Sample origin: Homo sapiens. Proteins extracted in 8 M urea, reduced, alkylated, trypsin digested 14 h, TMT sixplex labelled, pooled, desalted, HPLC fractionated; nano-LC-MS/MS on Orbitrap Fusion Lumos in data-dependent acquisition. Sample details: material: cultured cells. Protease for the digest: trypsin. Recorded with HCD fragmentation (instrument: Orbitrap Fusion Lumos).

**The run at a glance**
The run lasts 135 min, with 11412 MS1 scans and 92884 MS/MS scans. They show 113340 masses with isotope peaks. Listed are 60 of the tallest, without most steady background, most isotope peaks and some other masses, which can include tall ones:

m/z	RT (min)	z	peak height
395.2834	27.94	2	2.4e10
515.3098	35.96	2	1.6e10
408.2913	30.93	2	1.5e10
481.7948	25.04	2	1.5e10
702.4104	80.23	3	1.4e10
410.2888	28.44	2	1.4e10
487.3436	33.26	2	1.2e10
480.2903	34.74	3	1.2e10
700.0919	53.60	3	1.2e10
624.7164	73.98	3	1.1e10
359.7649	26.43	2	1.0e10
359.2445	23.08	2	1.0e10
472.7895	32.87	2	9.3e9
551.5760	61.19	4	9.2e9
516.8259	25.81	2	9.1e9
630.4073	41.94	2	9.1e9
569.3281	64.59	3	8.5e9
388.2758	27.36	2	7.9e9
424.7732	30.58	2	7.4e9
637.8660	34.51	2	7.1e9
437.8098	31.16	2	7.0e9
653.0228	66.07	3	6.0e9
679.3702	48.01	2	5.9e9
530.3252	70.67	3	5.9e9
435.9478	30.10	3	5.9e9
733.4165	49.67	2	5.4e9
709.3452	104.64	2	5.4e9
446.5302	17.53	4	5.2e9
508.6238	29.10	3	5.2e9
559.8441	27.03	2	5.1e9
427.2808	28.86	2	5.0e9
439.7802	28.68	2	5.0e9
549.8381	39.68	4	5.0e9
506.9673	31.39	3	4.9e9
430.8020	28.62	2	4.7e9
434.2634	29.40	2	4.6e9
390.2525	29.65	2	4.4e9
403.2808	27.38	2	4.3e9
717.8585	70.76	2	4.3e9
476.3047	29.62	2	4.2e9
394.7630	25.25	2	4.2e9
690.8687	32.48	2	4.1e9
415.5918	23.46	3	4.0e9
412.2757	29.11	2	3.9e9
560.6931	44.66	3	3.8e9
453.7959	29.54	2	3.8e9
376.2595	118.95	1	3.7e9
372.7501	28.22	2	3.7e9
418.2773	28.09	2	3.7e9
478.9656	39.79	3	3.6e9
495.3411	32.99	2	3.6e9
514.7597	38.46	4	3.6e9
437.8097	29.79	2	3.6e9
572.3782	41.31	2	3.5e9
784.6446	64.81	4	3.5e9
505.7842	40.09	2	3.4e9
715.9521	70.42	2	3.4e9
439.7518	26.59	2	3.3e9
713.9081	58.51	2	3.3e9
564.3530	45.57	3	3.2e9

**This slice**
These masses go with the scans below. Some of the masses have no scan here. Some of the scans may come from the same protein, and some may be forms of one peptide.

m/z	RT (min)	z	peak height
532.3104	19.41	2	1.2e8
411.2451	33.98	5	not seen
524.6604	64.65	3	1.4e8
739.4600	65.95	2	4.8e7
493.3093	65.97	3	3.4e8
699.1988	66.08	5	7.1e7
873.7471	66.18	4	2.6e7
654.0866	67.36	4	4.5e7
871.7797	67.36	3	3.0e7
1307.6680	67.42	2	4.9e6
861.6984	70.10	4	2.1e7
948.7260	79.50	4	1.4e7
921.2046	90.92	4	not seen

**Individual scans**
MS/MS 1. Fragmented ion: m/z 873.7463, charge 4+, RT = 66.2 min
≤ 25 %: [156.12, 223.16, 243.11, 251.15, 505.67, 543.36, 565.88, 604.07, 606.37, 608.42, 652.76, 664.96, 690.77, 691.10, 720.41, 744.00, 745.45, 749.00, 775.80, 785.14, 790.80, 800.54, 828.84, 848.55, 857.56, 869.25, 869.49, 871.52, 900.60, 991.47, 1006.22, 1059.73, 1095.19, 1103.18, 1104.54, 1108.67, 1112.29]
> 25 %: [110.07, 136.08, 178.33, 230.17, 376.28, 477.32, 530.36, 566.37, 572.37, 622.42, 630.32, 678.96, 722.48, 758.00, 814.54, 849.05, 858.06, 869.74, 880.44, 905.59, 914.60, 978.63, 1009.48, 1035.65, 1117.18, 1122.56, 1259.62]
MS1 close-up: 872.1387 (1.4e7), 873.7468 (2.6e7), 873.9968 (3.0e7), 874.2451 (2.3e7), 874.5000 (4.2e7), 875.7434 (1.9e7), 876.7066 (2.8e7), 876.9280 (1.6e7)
Fragment matches: 376.28 is y1 +K[TMT6plex], 477.32 is y2 +T, 606.37 is y3 +E, 720.41 is y4 +N, 880.44 is y5 +C[Carbamidomethyl], 1009.48 is y6 +E, 1122.56 is y7 +L, 1259.62 is y8 +H, 630.32 is y8 2+, 530.36 is b3 2+ +[TMT6plex]-K[TMT6plex]K[TMT6plex]D, 565.88 is b4 2+ +A, 622.42 is b5 2+ +L, 678.96 is b6 2+ +L, 722.48 is b7 2+ +S, 758.00 is b8 2+ +A, 505.67 is b8 3+, 814.54 is b9 2+ +L, 543.36 is b9 3+, 858.06 is b10 2+ +S, 572.37 is b10 3+, 914.60 is b11 2+ +I, 978.63 is b12 2+ +Q, 652.76 is b12 3+, 1035.65 is b13 2+ +N, 690.77 is b13 3+, 1117.18 is b14 2+ +Y, 790.80 is b15 3+ +H, 871.52 is b17 3+ +LE, 991.47 is y6-H2O, 749.00 is b8-H2O 2+, 849.05 is b10-H2O 2+, 905.59 is b11-H2O 2+, 1108.67 is b14-NH3 2+, 869.25 is precursor-H2O 4+, 869.49 is precursor-NH3 4+, 223.16 is HL-CO internal, 243.11 is QN internal, 251.15 is HL internal, 110.07 is H immonium, 136.08 is Y immonium, 230.17 is tag ion, 691.10 is b13 3+ M+1, 869.74 is precursor-NH3 4+ M+1
Proposed sequence: [TMT6plex]-K[TMT6plex]K[TMT6plex]DALLSALSIQNYHLEC[Carbamidomethyl]NETK[TMT6plex], 99%
Source protein: Spectrin beta chain, non-erythrocytic 1 (SPTBN1, Q01082)

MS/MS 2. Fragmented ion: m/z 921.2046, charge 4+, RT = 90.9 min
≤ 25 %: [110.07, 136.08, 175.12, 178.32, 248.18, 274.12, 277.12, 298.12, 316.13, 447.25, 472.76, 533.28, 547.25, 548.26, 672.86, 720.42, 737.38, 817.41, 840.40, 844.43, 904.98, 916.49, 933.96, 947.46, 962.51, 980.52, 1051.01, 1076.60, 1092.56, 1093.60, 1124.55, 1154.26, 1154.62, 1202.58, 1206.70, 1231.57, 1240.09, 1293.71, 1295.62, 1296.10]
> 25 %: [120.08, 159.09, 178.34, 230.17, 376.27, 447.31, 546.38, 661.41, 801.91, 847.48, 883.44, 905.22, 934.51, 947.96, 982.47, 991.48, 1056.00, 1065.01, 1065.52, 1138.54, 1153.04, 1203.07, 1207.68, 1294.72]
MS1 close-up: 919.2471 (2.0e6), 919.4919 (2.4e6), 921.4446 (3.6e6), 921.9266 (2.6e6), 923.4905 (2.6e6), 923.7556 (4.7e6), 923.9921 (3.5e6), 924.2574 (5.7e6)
Fragment matches: 376.27 is y1 +K[TMT6plex], 447.31 is y2 +A, 546.38 is y3 +V, 661.41 is y4 +D, 847.48 is y5 +W, 934.51 is y6 +S, 533.28 is b3 +[TMT6plex]-TSD, 840.40 is b6 +SYG, 672.86 is b8 2+ +FK[TMT6plex], 737.38 is b9 2+ +E, 801.91 is b10 2+ +E, 883.44 is b11 2+ +Y, 947.96 is b12 2+ +E, 991.48 is b13 2+ +S, 1065.01 is b14 2+ +F, 1138.54 is b15 2+ +F, 1203.07 is b16 2+ +E, 1231.57 is b17 2+ +G, 1295.62 is b18 2+ +Q, 982.47 is b13-H2O 2+, 1056.00 is b14-H2O 2+, 274.12 is SW internal, 277.12 is FE internal, 120.08 is F immonium, 136.08 is Y immonium, 159.09 is W immonium, 230.17 is tag ion
Proposed sequence: [TMT6plex]-TSDSYGFK[TMT6plex]EEYESFFEGQSASWDVAK[TMT6plex], 99%
Source protein: Receptor-type tyrosine-protein phosphatase kappa (PTPRK, Q15262)

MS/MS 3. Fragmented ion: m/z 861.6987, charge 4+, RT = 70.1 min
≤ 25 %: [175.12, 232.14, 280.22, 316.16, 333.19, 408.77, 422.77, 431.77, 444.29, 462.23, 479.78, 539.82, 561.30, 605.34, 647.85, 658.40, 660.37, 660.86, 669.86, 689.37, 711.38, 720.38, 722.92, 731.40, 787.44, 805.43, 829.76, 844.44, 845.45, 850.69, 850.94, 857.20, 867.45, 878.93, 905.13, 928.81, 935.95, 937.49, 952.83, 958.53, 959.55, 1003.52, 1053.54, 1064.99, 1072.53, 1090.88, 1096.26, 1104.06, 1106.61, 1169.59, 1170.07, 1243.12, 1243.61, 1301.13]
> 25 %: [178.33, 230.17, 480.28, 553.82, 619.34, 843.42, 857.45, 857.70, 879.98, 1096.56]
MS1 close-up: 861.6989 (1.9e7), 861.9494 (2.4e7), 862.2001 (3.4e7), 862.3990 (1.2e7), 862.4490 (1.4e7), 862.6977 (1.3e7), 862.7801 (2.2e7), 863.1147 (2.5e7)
Fragment matches: 175.12 is y1 +R, 232.14 is y2 +G, 333.19 is y3 +T, 462.23 is y4 +E, 561.30 is y5 +V, 660.37 is y6 +V, 731.40 is y7 +A, 845.45 is y8 +N, 958.53 is y9 +I, 658.40 is y10 2+ +K[TMT6plex], 722.92 is y11 2+ +E, 787.44 is y12 2+ +E, 879.98 is y14 2+ +AN, 937.49 is y15 2+ +D, 1053.54 is y17 2+ +TM, 1104.06 is y18 2+ +T, 1169.59 is y19 2+ +M, 1243.12 is y20 2+ +F, 422.77 is b3 2+ +[TMT6plex]-K[TMT6plex]QE, 959.55 is b4 +D, 480.28 is b4 2+, 553.82 is b5 2+ +F, 619.34 is b6 2+ +M, 669.86 is b7 2+ +T, 720.38 is b8 2+ +T, 843.42 is b10 2+ +MD, 878.93 is b11 2+ +A, 935.95 is b12 2+ +N, 1064.99 is b14 2+ +EE, 1243.61 is b15 2+ +K[TMT6plex], 905.13 is b17 3+ +IN, 928.81 is b18 3+ +A, 316.16 is y3-NH3, 660.86 is b7-H2O 2+, 711.38 is b8-H2O 2+, 857.20 is precursor-H2O 4+, 857.45 is precursor-NH3 4+, 230.17 is tag ion, 857.70 is precursor-NH3 4+ M+1
Proposed sequence: [TMT6plex]-K[TMT6plex]QEDFMTTMDANEEK[TMT6plex]INAVVETGR, 99%
Source protein: Spectrin beta chain, non-erythrocytic 1 (SPTBN1, Q01082)

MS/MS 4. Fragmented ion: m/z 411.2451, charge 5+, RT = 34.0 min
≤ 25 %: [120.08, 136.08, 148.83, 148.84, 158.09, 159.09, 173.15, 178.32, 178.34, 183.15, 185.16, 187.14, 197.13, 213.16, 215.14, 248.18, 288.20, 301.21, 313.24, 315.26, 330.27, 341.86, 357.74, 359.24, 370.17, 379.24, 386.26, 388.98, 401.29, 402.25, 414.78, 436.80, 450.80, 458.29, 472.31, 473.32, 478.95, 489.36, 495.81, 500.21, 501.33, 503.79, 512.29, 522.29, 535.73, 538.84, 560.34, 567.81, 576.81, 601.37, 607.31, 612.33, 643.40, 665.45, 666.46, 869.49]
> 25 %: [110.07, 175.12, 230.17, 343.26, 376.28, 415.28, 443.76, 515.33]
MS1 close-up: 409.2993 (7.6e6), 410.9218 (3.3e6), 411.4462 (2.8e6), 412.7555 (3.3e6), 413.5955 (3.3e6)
Fragment matches: 175.12 is y1 +R, 288.20 is y2 +L, 359.24 is y3 +A, 601.37 is y5 +EL, 379.24 is y6 2+ +R, 443.76 is y7 2+ +E, 512.29 is y8 2+ +H, 341.86 is y8 3+, 576.81 is y9 2+ +E, 612.33 is y10 2+ +A, 343.26 is b1 +[TMT6plex]-L, 415.28 is b3 2+ +EK[TMT6plex], 450.80 is b4 2+ +A, 515.33 is b5 2+ +E, 158.09 is y1-NH3, 869.49 is y7-NH3, 567.81 is y9-H2O 2+, 315.26 is a1, 110.07 is H immonium, 230.17 is tag ion
Proposed sequence: [TMT6plex]-LEK[TMT6plex]AEHERELALR, 99%
Source protein: Spectrin beta chain, non-erythrocytic 1 (SPTBN1, Q01082) (or a close relative)

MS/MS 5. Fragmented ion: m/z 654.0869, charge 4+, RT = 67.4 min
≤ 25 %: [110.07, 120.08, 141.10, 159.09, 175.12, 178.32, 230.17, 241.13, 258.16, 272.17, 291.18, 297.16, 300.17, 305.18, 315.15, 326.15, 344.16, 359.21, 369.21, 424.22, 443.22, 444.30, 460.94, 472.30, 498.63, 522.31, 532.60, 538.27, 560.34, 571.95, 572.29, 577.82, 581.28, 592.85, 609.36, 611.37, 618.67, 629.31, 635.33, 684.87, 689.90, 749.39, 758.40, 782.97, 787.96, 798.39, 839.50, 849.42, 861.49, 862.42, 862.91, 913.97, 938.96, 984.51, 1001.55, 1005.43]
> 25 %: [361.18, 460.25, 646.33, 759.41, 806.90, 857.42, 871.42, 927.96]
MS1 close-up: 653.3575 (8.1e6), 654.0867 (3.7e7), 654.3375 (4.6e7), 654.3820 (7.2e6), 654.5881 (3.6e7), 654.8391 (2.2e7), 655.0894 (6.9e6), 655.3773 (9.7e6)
Fragment matches: 175.12 is y1 +R, 361.18 is y3 +GE, 460.25 is y4 +V, 646.33 is y5 +W, 759.41 is y6 +L, 1001.55 is y8 +EI, 938.96 is y15 2+, 359.21 is b1 +[TMT6plex]-E, 472.30 is b2 +I, 609.36 is b3 +H, 305.18 is b3 2+, 369.21 is b4 2+ +Q, 577.82 is b7 2+ +FNR, 635.33 is b8 2+ +D, 684.87 is b9 2+ +V, 749.39 is b10 2+ +E, 806.90 is b11 2+ +D, 538.27 is b11 3+, 871.42 is b12 2+ +E, 581.28 is b12 3+, 927.96 is b13 2+ +I, 984.51 is b14 2+ +L, 344.16 is y3-NH3, 443.22 is y4-NH3, 629.31 is y5-NH3, 315.15 is y5-NH3 2+, 798.39 is b11-NH3 2+, 862.42 is b12-H2O 2+, 862.91 is b12-NH3 2+, 444.30 is a2, 272.17 is LW-CO internal, 300.17 is LW internal, 110.07 is H immonium, 120.08 is F immonium, 159.09 is W immonium, 230.17 is tag ion
Proposed sequence: [TMT6plex]-EIHQFNRDVEDEILWVGER, 99%
Source protein: Spectrin beta chain, non-erythrocytic 1 (SPTBN1, Q01082)

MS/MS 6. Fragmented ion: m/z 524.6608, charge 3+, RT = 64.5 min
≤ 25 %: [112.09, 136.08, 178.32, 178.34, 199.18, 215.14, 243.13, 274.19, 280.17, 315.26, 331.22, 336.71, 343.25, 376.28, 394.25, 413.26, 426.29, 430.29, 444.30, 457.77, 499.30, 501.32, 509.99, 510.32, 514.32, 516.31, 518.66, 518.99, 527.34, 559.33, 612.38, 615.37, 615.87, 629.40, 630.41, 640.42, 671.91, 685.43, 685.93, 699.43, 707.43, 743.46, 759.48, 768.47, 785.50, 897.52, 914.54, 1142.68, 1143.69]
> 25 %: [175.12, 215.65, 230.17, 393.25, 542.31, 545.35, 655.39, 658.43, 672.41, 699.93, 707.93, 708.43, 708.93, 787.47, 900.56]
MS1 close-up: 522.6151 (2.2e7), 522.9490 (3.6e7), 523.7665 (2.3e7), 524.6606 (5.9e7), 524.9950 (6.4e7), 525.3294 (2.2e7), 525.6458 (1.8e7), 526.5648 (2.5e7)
Fragment matches: 175.12 is y1 +R, 331.22 is y2 +R, 430.29 is y3 +V, 215.65 is y3 2+, 559.33 is y4 +E, 280.17 is y4 2+, 672.41 is y5 +L, 336.71 is y5 2+, 785.50 is y6 +L, 393.25 is y6 2+, 914.54 is y7 +E, 457.77 is y7 2+, 514.32 is y8 2+ +L, 615.37 is y10 2+ +TT, 343.25 is b1 +[TMT6plex]-L, 444.30 is b2 +T, 545.35 is b3 +T, 658.43 is b4 +L, 787.47 is b5 +E, 900.56 is b6 +L, 1142.68 is b8 +LE, 699.43 is b10 2+ +VR, 413.26 is y3-NH3, 542.31 is y4-NH3, 655.39 is y5-NH3, 768.47 is y6-NH3, 897.52 is y7-NH3, 426.29 is b2-H2O, 527.34 is b3-H2O, 640.42 is b4-H2O, 315.26 is a1, 518.66 is precursor-H2O 3+, 518.99 is precursor-NH3 3+, 215.14 is TL internal, 243.13 is LE internal, 112.09 is R-NH3 immonium, 230.17 is tag ion, 615.87 is y10 2+ M+1, 699.93 is b10 2+ M+1
Proposed sequence: [TMT6plex]-LTTLELLEVRR, 99%
Source protein: Spectrin beta chain, non-erythrocytic 1 (SPTBN1, Q01082)

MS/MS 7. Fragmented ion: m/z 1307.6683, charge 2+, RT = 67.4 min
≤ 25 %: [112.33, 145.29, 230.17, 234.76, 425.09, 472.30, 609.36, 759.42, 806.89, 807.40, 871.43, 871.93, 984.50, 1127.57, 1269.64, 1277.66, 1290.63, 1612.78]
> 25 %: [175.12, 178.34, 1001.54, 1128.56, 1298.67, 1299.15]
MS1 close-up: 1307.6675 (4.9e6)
Fragment matches: 175.12 is y1 +R, 759.42 is y6, 1001.54 is y8 +EI, 472.30 is b2 +[TMT6plex]-EI, 609.36 is b3 +H, 1269.64 is b8, 1612.78 is b11 +VED, 806.89 is b11 2+, 871.43 is b12 2+ +E, 984.50 is b14 2+ +IL, 1298.67 is precursor-NH3 2+, 230.17 is tag ion, 807.40 is b11 2+ M+1, 871.93 is b12 2+ M+1
Proposed sequence: [TMT6plex]-EIHQFNRDVEDEILWVGER selected as M+1, 90%
Source protein: Spectrin beta chain, non-erythrocytic 1 (SPTBN1, Q01082)

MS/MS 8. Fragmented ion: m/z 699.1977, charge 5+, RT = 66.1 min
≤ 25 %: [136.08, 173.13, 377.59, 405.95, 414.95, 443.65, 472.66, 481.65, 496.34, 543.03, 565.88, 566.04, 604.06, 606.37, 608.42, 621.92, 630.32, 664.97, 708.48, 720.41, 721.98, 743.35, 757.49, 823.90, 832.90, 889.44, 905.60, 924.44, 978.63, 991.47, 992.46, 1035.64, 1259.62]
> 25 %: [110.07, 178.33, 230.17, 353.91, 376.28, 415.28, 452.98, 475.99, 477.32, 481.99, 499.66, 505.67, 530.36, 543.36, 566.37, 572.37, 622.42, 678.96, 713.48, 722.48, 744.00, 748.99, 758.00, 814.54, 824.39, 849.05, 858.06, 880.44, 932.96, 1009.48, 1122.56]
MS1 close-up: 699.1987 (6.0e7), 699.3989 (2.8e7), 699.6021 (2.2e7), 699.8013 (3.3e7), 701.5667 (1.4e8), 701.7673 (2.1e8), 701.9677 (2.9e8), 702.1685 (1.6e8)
Same neutral mass as scan 1, in a different charge state and at about the same time. The peaks in common include that scan's y2, y3, y4, y5, y6, y7, y8 and y8 2+.
Fragment matches: 376.28 is y1 +K[TMT6plex], 477.32 is y2 +T, 606.37 is y3 +E, 720.41 is y4 +N, 880.44 is y5 +C[Carbamidomethyl], 1009.48 is y6 +E, 1122.56 is y7 +L, 1259.62 is y8 +H, 630.32 is y8 2+, 832.90 is y11 2+ +QNY, 889.44 is y12 2+ +I, 932.96 is y13 2+ +S, 530.36 is b3 2+ +[TMT6plex]-K[TMT6plex]K[TMT6plex]D, 353.91 is b3 3+, 565.88 is b4 2+ +A, 377.59 is b4 3+, 622.42 is b5 2+ +L, 415.28 is b5 3+, 678.96 is b6 2+ +L, 452.98 is b6 3+, 722.48 is b7 2+ +S, 481.99 is b7 3+, 758.00 is b8 2+ +A, 505.67 is b8 3+, 814.54 is b9 2+ +L, 543.36 is b9 3+, 858.06 is b10 2+ +S, 572.37 is b10 3+, 978.63 is b12 2+ +IQ, 1035.64 is b13 2+ +N, 991.47 is y6-H2O, 992.46 is y6-NH3, 823.90 is y11-H2O 2+, 824.39 is y11-NH3 2+, 924.44 is y13-NH3 2+, 713.48 is b7-H2O 2+, 748.99 is b8-H2O 2+, 849.05 is b10-H2O 2+, 905.60 is b11-H2O 2+, 110.07 is H immonium, 136.08 is Y immonium, 230.17 is tag ion
Proposed sequence: [TMT6plex]-K[TMT6plex]K[TMT6plex]DALLSALSIQNYHLEC[Carbamidomethyl]NETK[TMT6plex], 99%
Source protein: Spectrin beta chain, non-erythrocytic 1 (SPTBN1, Q01082)

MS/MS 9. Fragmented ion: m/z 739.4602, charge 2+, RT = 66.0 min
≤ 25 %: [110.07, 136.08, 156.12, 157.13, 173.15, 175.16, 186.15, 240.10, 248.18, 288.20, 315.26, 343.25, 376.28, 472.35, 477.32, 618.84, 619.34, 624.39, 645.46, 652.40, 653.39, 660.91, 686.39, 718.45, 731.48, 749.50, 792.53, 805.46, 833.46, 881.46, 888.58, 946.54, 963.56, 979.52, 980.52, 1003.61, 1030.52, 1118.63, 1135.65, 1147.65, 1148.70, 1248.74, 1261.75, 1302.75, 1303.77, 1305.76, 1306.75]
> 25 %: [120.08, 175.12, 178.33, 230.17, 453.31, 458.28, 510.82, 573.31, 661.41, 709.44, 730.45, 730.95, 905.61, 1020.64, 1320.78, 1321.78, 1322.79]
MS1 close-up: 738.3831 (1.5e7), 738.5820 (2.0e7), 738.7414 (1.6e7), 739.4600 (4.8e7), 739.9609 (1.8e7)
Fragment matches: 175.12 is y1 +R, 645.46 is y3 +LK[TMT6plex], 792.53 is y4 +F, 905.61 is y5 +L, 453.31 is y5 2+, 1020.64 is y6 +D, 510.82 is y6 2+, 1135.65 is y7 +D, 343.25 is b1 +[TMT6plex]-L, 458.28 is b2 +D, 573.31 is b3 +D, 686.39 is b4 +L, 833.46 is b5 +F, 946.54 is b6 +L, 652.40 is b7 2+ +K[TMT6plex], 888.58 is y5-NH3, 1003.61 is y6-NH3, 1118.63 is y7-NH3, 315.26 is a1, 805.46 is a5, 730.45 is precursor-H2O 2+, 730.95 is precursor-NH3 2+, 120.08 is F immonium, 230.17 is tag ion
Proposed sequence: [TMT6plex]-LDDLFLK[TMT6plex]R, 99%
Source protein: Leucine-rich PPR motif-containing protein, mitochondrial (LRPPRC, P42704)

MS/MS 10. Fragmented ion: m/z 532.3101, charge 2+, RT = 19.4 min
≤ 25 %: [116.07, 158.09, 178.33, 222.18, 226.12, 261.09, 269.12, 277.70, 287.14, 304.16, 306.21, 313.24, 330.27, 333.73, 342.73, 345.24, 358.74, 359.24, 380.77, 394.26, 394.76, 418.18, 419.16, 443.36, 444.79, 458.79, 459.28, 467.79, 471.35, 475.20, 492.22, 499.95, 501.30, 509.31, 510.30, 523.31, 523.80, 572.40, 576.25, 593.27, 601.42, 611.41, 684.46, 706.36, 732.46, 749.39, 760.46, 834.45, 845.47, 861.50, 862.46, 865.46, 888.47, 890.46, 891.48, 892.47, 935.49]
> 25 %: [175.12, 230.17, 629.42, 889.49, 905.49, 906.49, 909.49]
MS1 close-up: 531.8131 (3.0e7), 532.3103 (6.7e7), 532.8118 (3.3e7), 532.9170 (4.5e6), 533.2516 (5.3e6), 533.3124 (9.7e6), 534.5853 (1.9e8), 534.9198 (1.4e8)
Fragment matches: 175.12 is y1 +R, 304.16 is y2 +E, 492.22 is y4 +GM, 593.27 is y5 +T, 706.36 is y6 +L, 471.35 is b2 +K[TMT6plex]L, 572.40 is b3 +T, 629.42 is b4 +G, 760.46 is b5 +M, 158.09 is y1-NH3, 287.14 is y2-NH3, 418.18 is y3-NH3, 475.20 is y4-NH3, 576.25 is y5-NH3, 611.41 is b4-H2O, 306.21 is b4-H2O 2+, 330.27 is a1, 443.36 is a2, 601.42 is a4, 732.46 is a5, 523.31 is precursor-H2O 2+, 523.80 is precursor-NH3 2+, 419.16 is TGME internal, 230.17 is tag ion
Proposed sequence: K[TMT6plex]LTGMER, 50%; else [TMT6plex]-KLTGMER, 35%
The peaks do not settle the modification site.
Source protein: Spectrin beta chain, non-erythrocytic 1 (SPTBN1, Q01082)

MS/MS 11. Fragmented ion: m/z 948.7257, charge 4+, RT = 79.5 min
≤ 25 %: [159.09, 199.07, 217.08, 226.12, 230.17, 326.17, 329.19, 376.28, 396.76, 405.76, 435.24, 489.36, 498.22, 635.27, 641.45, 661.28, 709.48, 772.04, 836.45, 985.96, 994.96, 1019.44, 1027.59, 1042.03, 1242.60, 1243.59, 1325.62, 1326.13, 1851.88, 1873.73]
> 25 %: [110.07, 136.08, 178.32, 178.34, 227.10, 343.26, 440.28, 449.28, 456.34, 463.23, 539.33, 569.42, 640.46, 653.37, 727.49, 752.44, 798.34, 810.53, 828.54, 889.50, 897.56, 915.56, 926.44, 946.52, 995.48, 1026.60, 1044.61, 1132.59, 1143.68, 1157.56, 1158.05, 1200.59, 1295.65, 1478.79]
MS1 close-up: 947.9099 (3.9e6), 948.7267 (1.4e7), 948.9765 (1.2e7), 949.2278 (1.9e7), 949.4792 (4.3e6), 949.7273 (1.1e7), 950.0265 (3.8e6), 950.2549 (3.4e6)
Fragment matches: 329.19 is y3 +GPR, 539.33 is y5 +PI, 653.37 is y6 +N, 752.44 is y7 +V, 889.50 is y8 +H, 946.52 is y9 +G, 1132.59 is y10 +W, 1295.65 is y11 +Y, 1851.88 is y16, 926.44 is y16 2+, 994.96 is y17 2+ +H, 1157.56 is y20 2+ +PEV, 772.04 is y20 3+, 1243.59 is y22 2+ +GD, 343.26 is b1 +[TMT6plex]-L, 456.34 is b2 +L, 569.42 is b3 +L, 640.46 is b4 +A, 727.49 is b5 +S, 828.54 is b6 +T, 915.56 is b7 +S, 1044.61 is b8 +E, 1143.68 is b9 +V, 1478.79 is b12 +YGD, 985.96 is y17-H2O 2+, 709.48 is b5-H2O, 810.53 is b6-H2O, 897.56 is b7-H2O, 1026.60 is b8-H2O, 199.07 is SE-H2O internal, 217.08 is SE internal, 226.12 is PQ internal, 227.10 is PE internal, 326.17 is PEV internal, 463.23 is PEVH internal, 110.07 is H immonium, 136.08 is Y immonium, 159.09 is W immonium, 230.17 is tag ion, 1158.05 is y20 2+ M+1
Proposed sequence: [TMT6plex]-LLLASTSEVYGDPEVHPQSEDYWGHVNPIGPR, 99%
Source protein: UDP-glucuronic acid decarboxylase 1 (UXS1, Q8NBZ7)

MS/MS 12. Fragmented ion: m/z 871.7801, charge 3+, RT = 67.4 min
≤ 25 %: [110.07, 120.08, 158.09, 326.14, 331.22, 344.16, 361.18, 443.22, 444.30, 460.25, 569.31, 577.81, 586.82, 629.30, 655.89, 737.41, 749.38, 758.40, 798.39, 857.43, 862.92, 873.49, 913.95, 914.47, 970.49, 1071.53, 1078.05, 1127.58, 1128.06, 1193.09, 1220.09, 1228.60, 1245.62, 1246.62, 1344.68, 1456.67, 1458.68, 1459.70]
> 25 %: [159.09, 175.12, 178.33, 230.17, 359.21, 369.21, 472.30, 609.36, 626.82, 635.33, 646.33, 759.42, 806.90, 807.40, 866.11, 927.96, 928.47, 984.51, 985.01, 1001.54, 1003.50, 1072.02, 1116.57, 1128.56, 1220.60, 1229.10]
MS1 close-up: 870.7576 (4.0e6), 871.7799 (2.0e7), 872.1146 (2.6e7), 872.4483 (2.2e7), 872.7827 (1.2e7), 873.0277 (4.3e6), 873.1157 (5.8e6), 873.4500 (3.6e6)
The same neutral mass as scan 5, at another charge and at about the same time. Recurring here: scan 5's b13 2+, b14 2+, y1, y3, y4, y5, y6 and y8.
Fragment matches: 175.12 is y1 +R, 361.18 is y3 +GE, 460.25 is y4 +V, 646.33 is y5 +W, 759.42 is y6 +L, 1001.54 is y8 +EI, 1116.57 is y9 +D, 1245.62 is y10 +E, 1344.68 is y11 +V, 1459.70 is y12 +D, 1071.53 is y17 2+, 1128.06 is y18 2+ +I, 359.21 is b1 +[TMT6plex]-E, 472.30 is b2 +I, 609.36 is b3 +H, 737.41 is b4 +Q, 369.21 is b4 2+, 577.81 is b7 2+ +FNR, 635.33 is b8 2+ +D, 749.38 is b10 2+ +VE, 806.90 is b11 2+ +D, 927.96 is b13 2+ +EI, 984.51 is b14 2+ +L, 1220.09 is b18 2+, 158.09 is y1-NH3, 344.16 is y3-NH3, 443.22 is y4-NH3, 629.30 is y5-NH3, 1228.60 is y10-NH3, 569.31 is b7-NH3 2+, 626.82 is b8-NH3 2+, 798.39 is b11-NH3 2+, 862.92 is b12-NH3 2+, 331.22 is a1, 444.30 is a2, 866.11 is precursor-NH3 3+, 110.07 is H immonium, 120.08 is F immonium, 159.09 is W immonium, 230.17 is tag ion, 807.40 is b11 2+ M+1, 928.47 is b13 2+ M+1, 985.01 is b14 2+ M+1, 1072.02 is y17 2+ M+1, 1128.56 is y18 2+ M+1, 1220.60 is b18 2+ M+1, 1246.62 is y10 M+1
Proposed sequence: [TMT6plex]-EIHQFNRDVEDEILWVGER, 99%
Source protein: Spectrin beta chain, non-erythrocytic 1 (SPTBN1, Q01082)

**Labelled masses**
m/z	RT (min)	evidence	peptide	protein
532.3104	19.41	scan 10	K[TMT6plex]LTGMER (site uncertain)	SPTBN1
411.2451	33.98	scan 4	[TMT6plex]-LEK[TMT6plex]AEHERELALR	SPTBN1 (or a close relative)
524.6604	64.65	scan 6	[TMT6plex]-LTTLELLEVRR	SPTBN1
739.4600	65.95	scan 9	[TMT6plex]-LDDLFLK[TMT6plex]R	LRPPRC
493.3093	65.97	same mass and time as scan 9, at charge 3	[TMT6plex]-LDDLFLK[TMT6plex]R	LRPPRC
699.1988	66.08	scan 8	[TMT6plex]-K[TMT6plex]K[TMT6plex]DALLSALSIQNYHLEC[Carbamidomethyl]NETK[TMT6plex]	SPTBN1
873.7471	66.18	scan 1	[TMT6plex]-K[TMT6plex]K[TMT6plex]DALLSALSIQNYHLEC[Carbamidomethyl]NETK[TMT6plex]	SPTBN1
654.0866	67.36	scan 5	[TMT6plex]-EIHQFNRDVEDEILWVGER	SPTBN1
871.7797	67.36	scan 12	[TMT6plex]-EIHQFNRDVEDEILWVGER	SPTBN1
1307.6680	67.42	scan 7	[TMT6plex]-EIHQFNRDVEDEILWVGER selected as M+1	SPTBN1
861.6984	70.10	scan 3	[TMT6plex]-K[TMT6plex]QEDFMTTMDANEEK[TMT6plex]INAVVETGR	SPTBN1
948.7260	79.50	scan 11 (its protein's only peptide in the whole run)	[TMT6plex]-LLLASTSEVYGDPEVHPQSEDYWGHVNPIGPR	UXS1 (rests on one peptide)
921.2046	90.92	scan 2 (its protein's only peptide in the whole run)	[TMT6plex]-TSDSYGFK[TMT6plex]EEYESFFEGQSASWDVAK[TMT6plex]	PTPRK (rests on one peptide)

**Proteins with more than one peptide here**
- Scans 1, 3, 4, 5, 6, 7, 8, 10 and 12: 6 peptides of Spectrin beta chain, non-erythrocytic 1 (SPTBN1, Q01082). These scans cover residues 399-411, 947-968, 997-1003, 1210-1233, 1486-1504 and 2079-2089 of its 2364 residues. 1 of the peptides could also come from a close relative.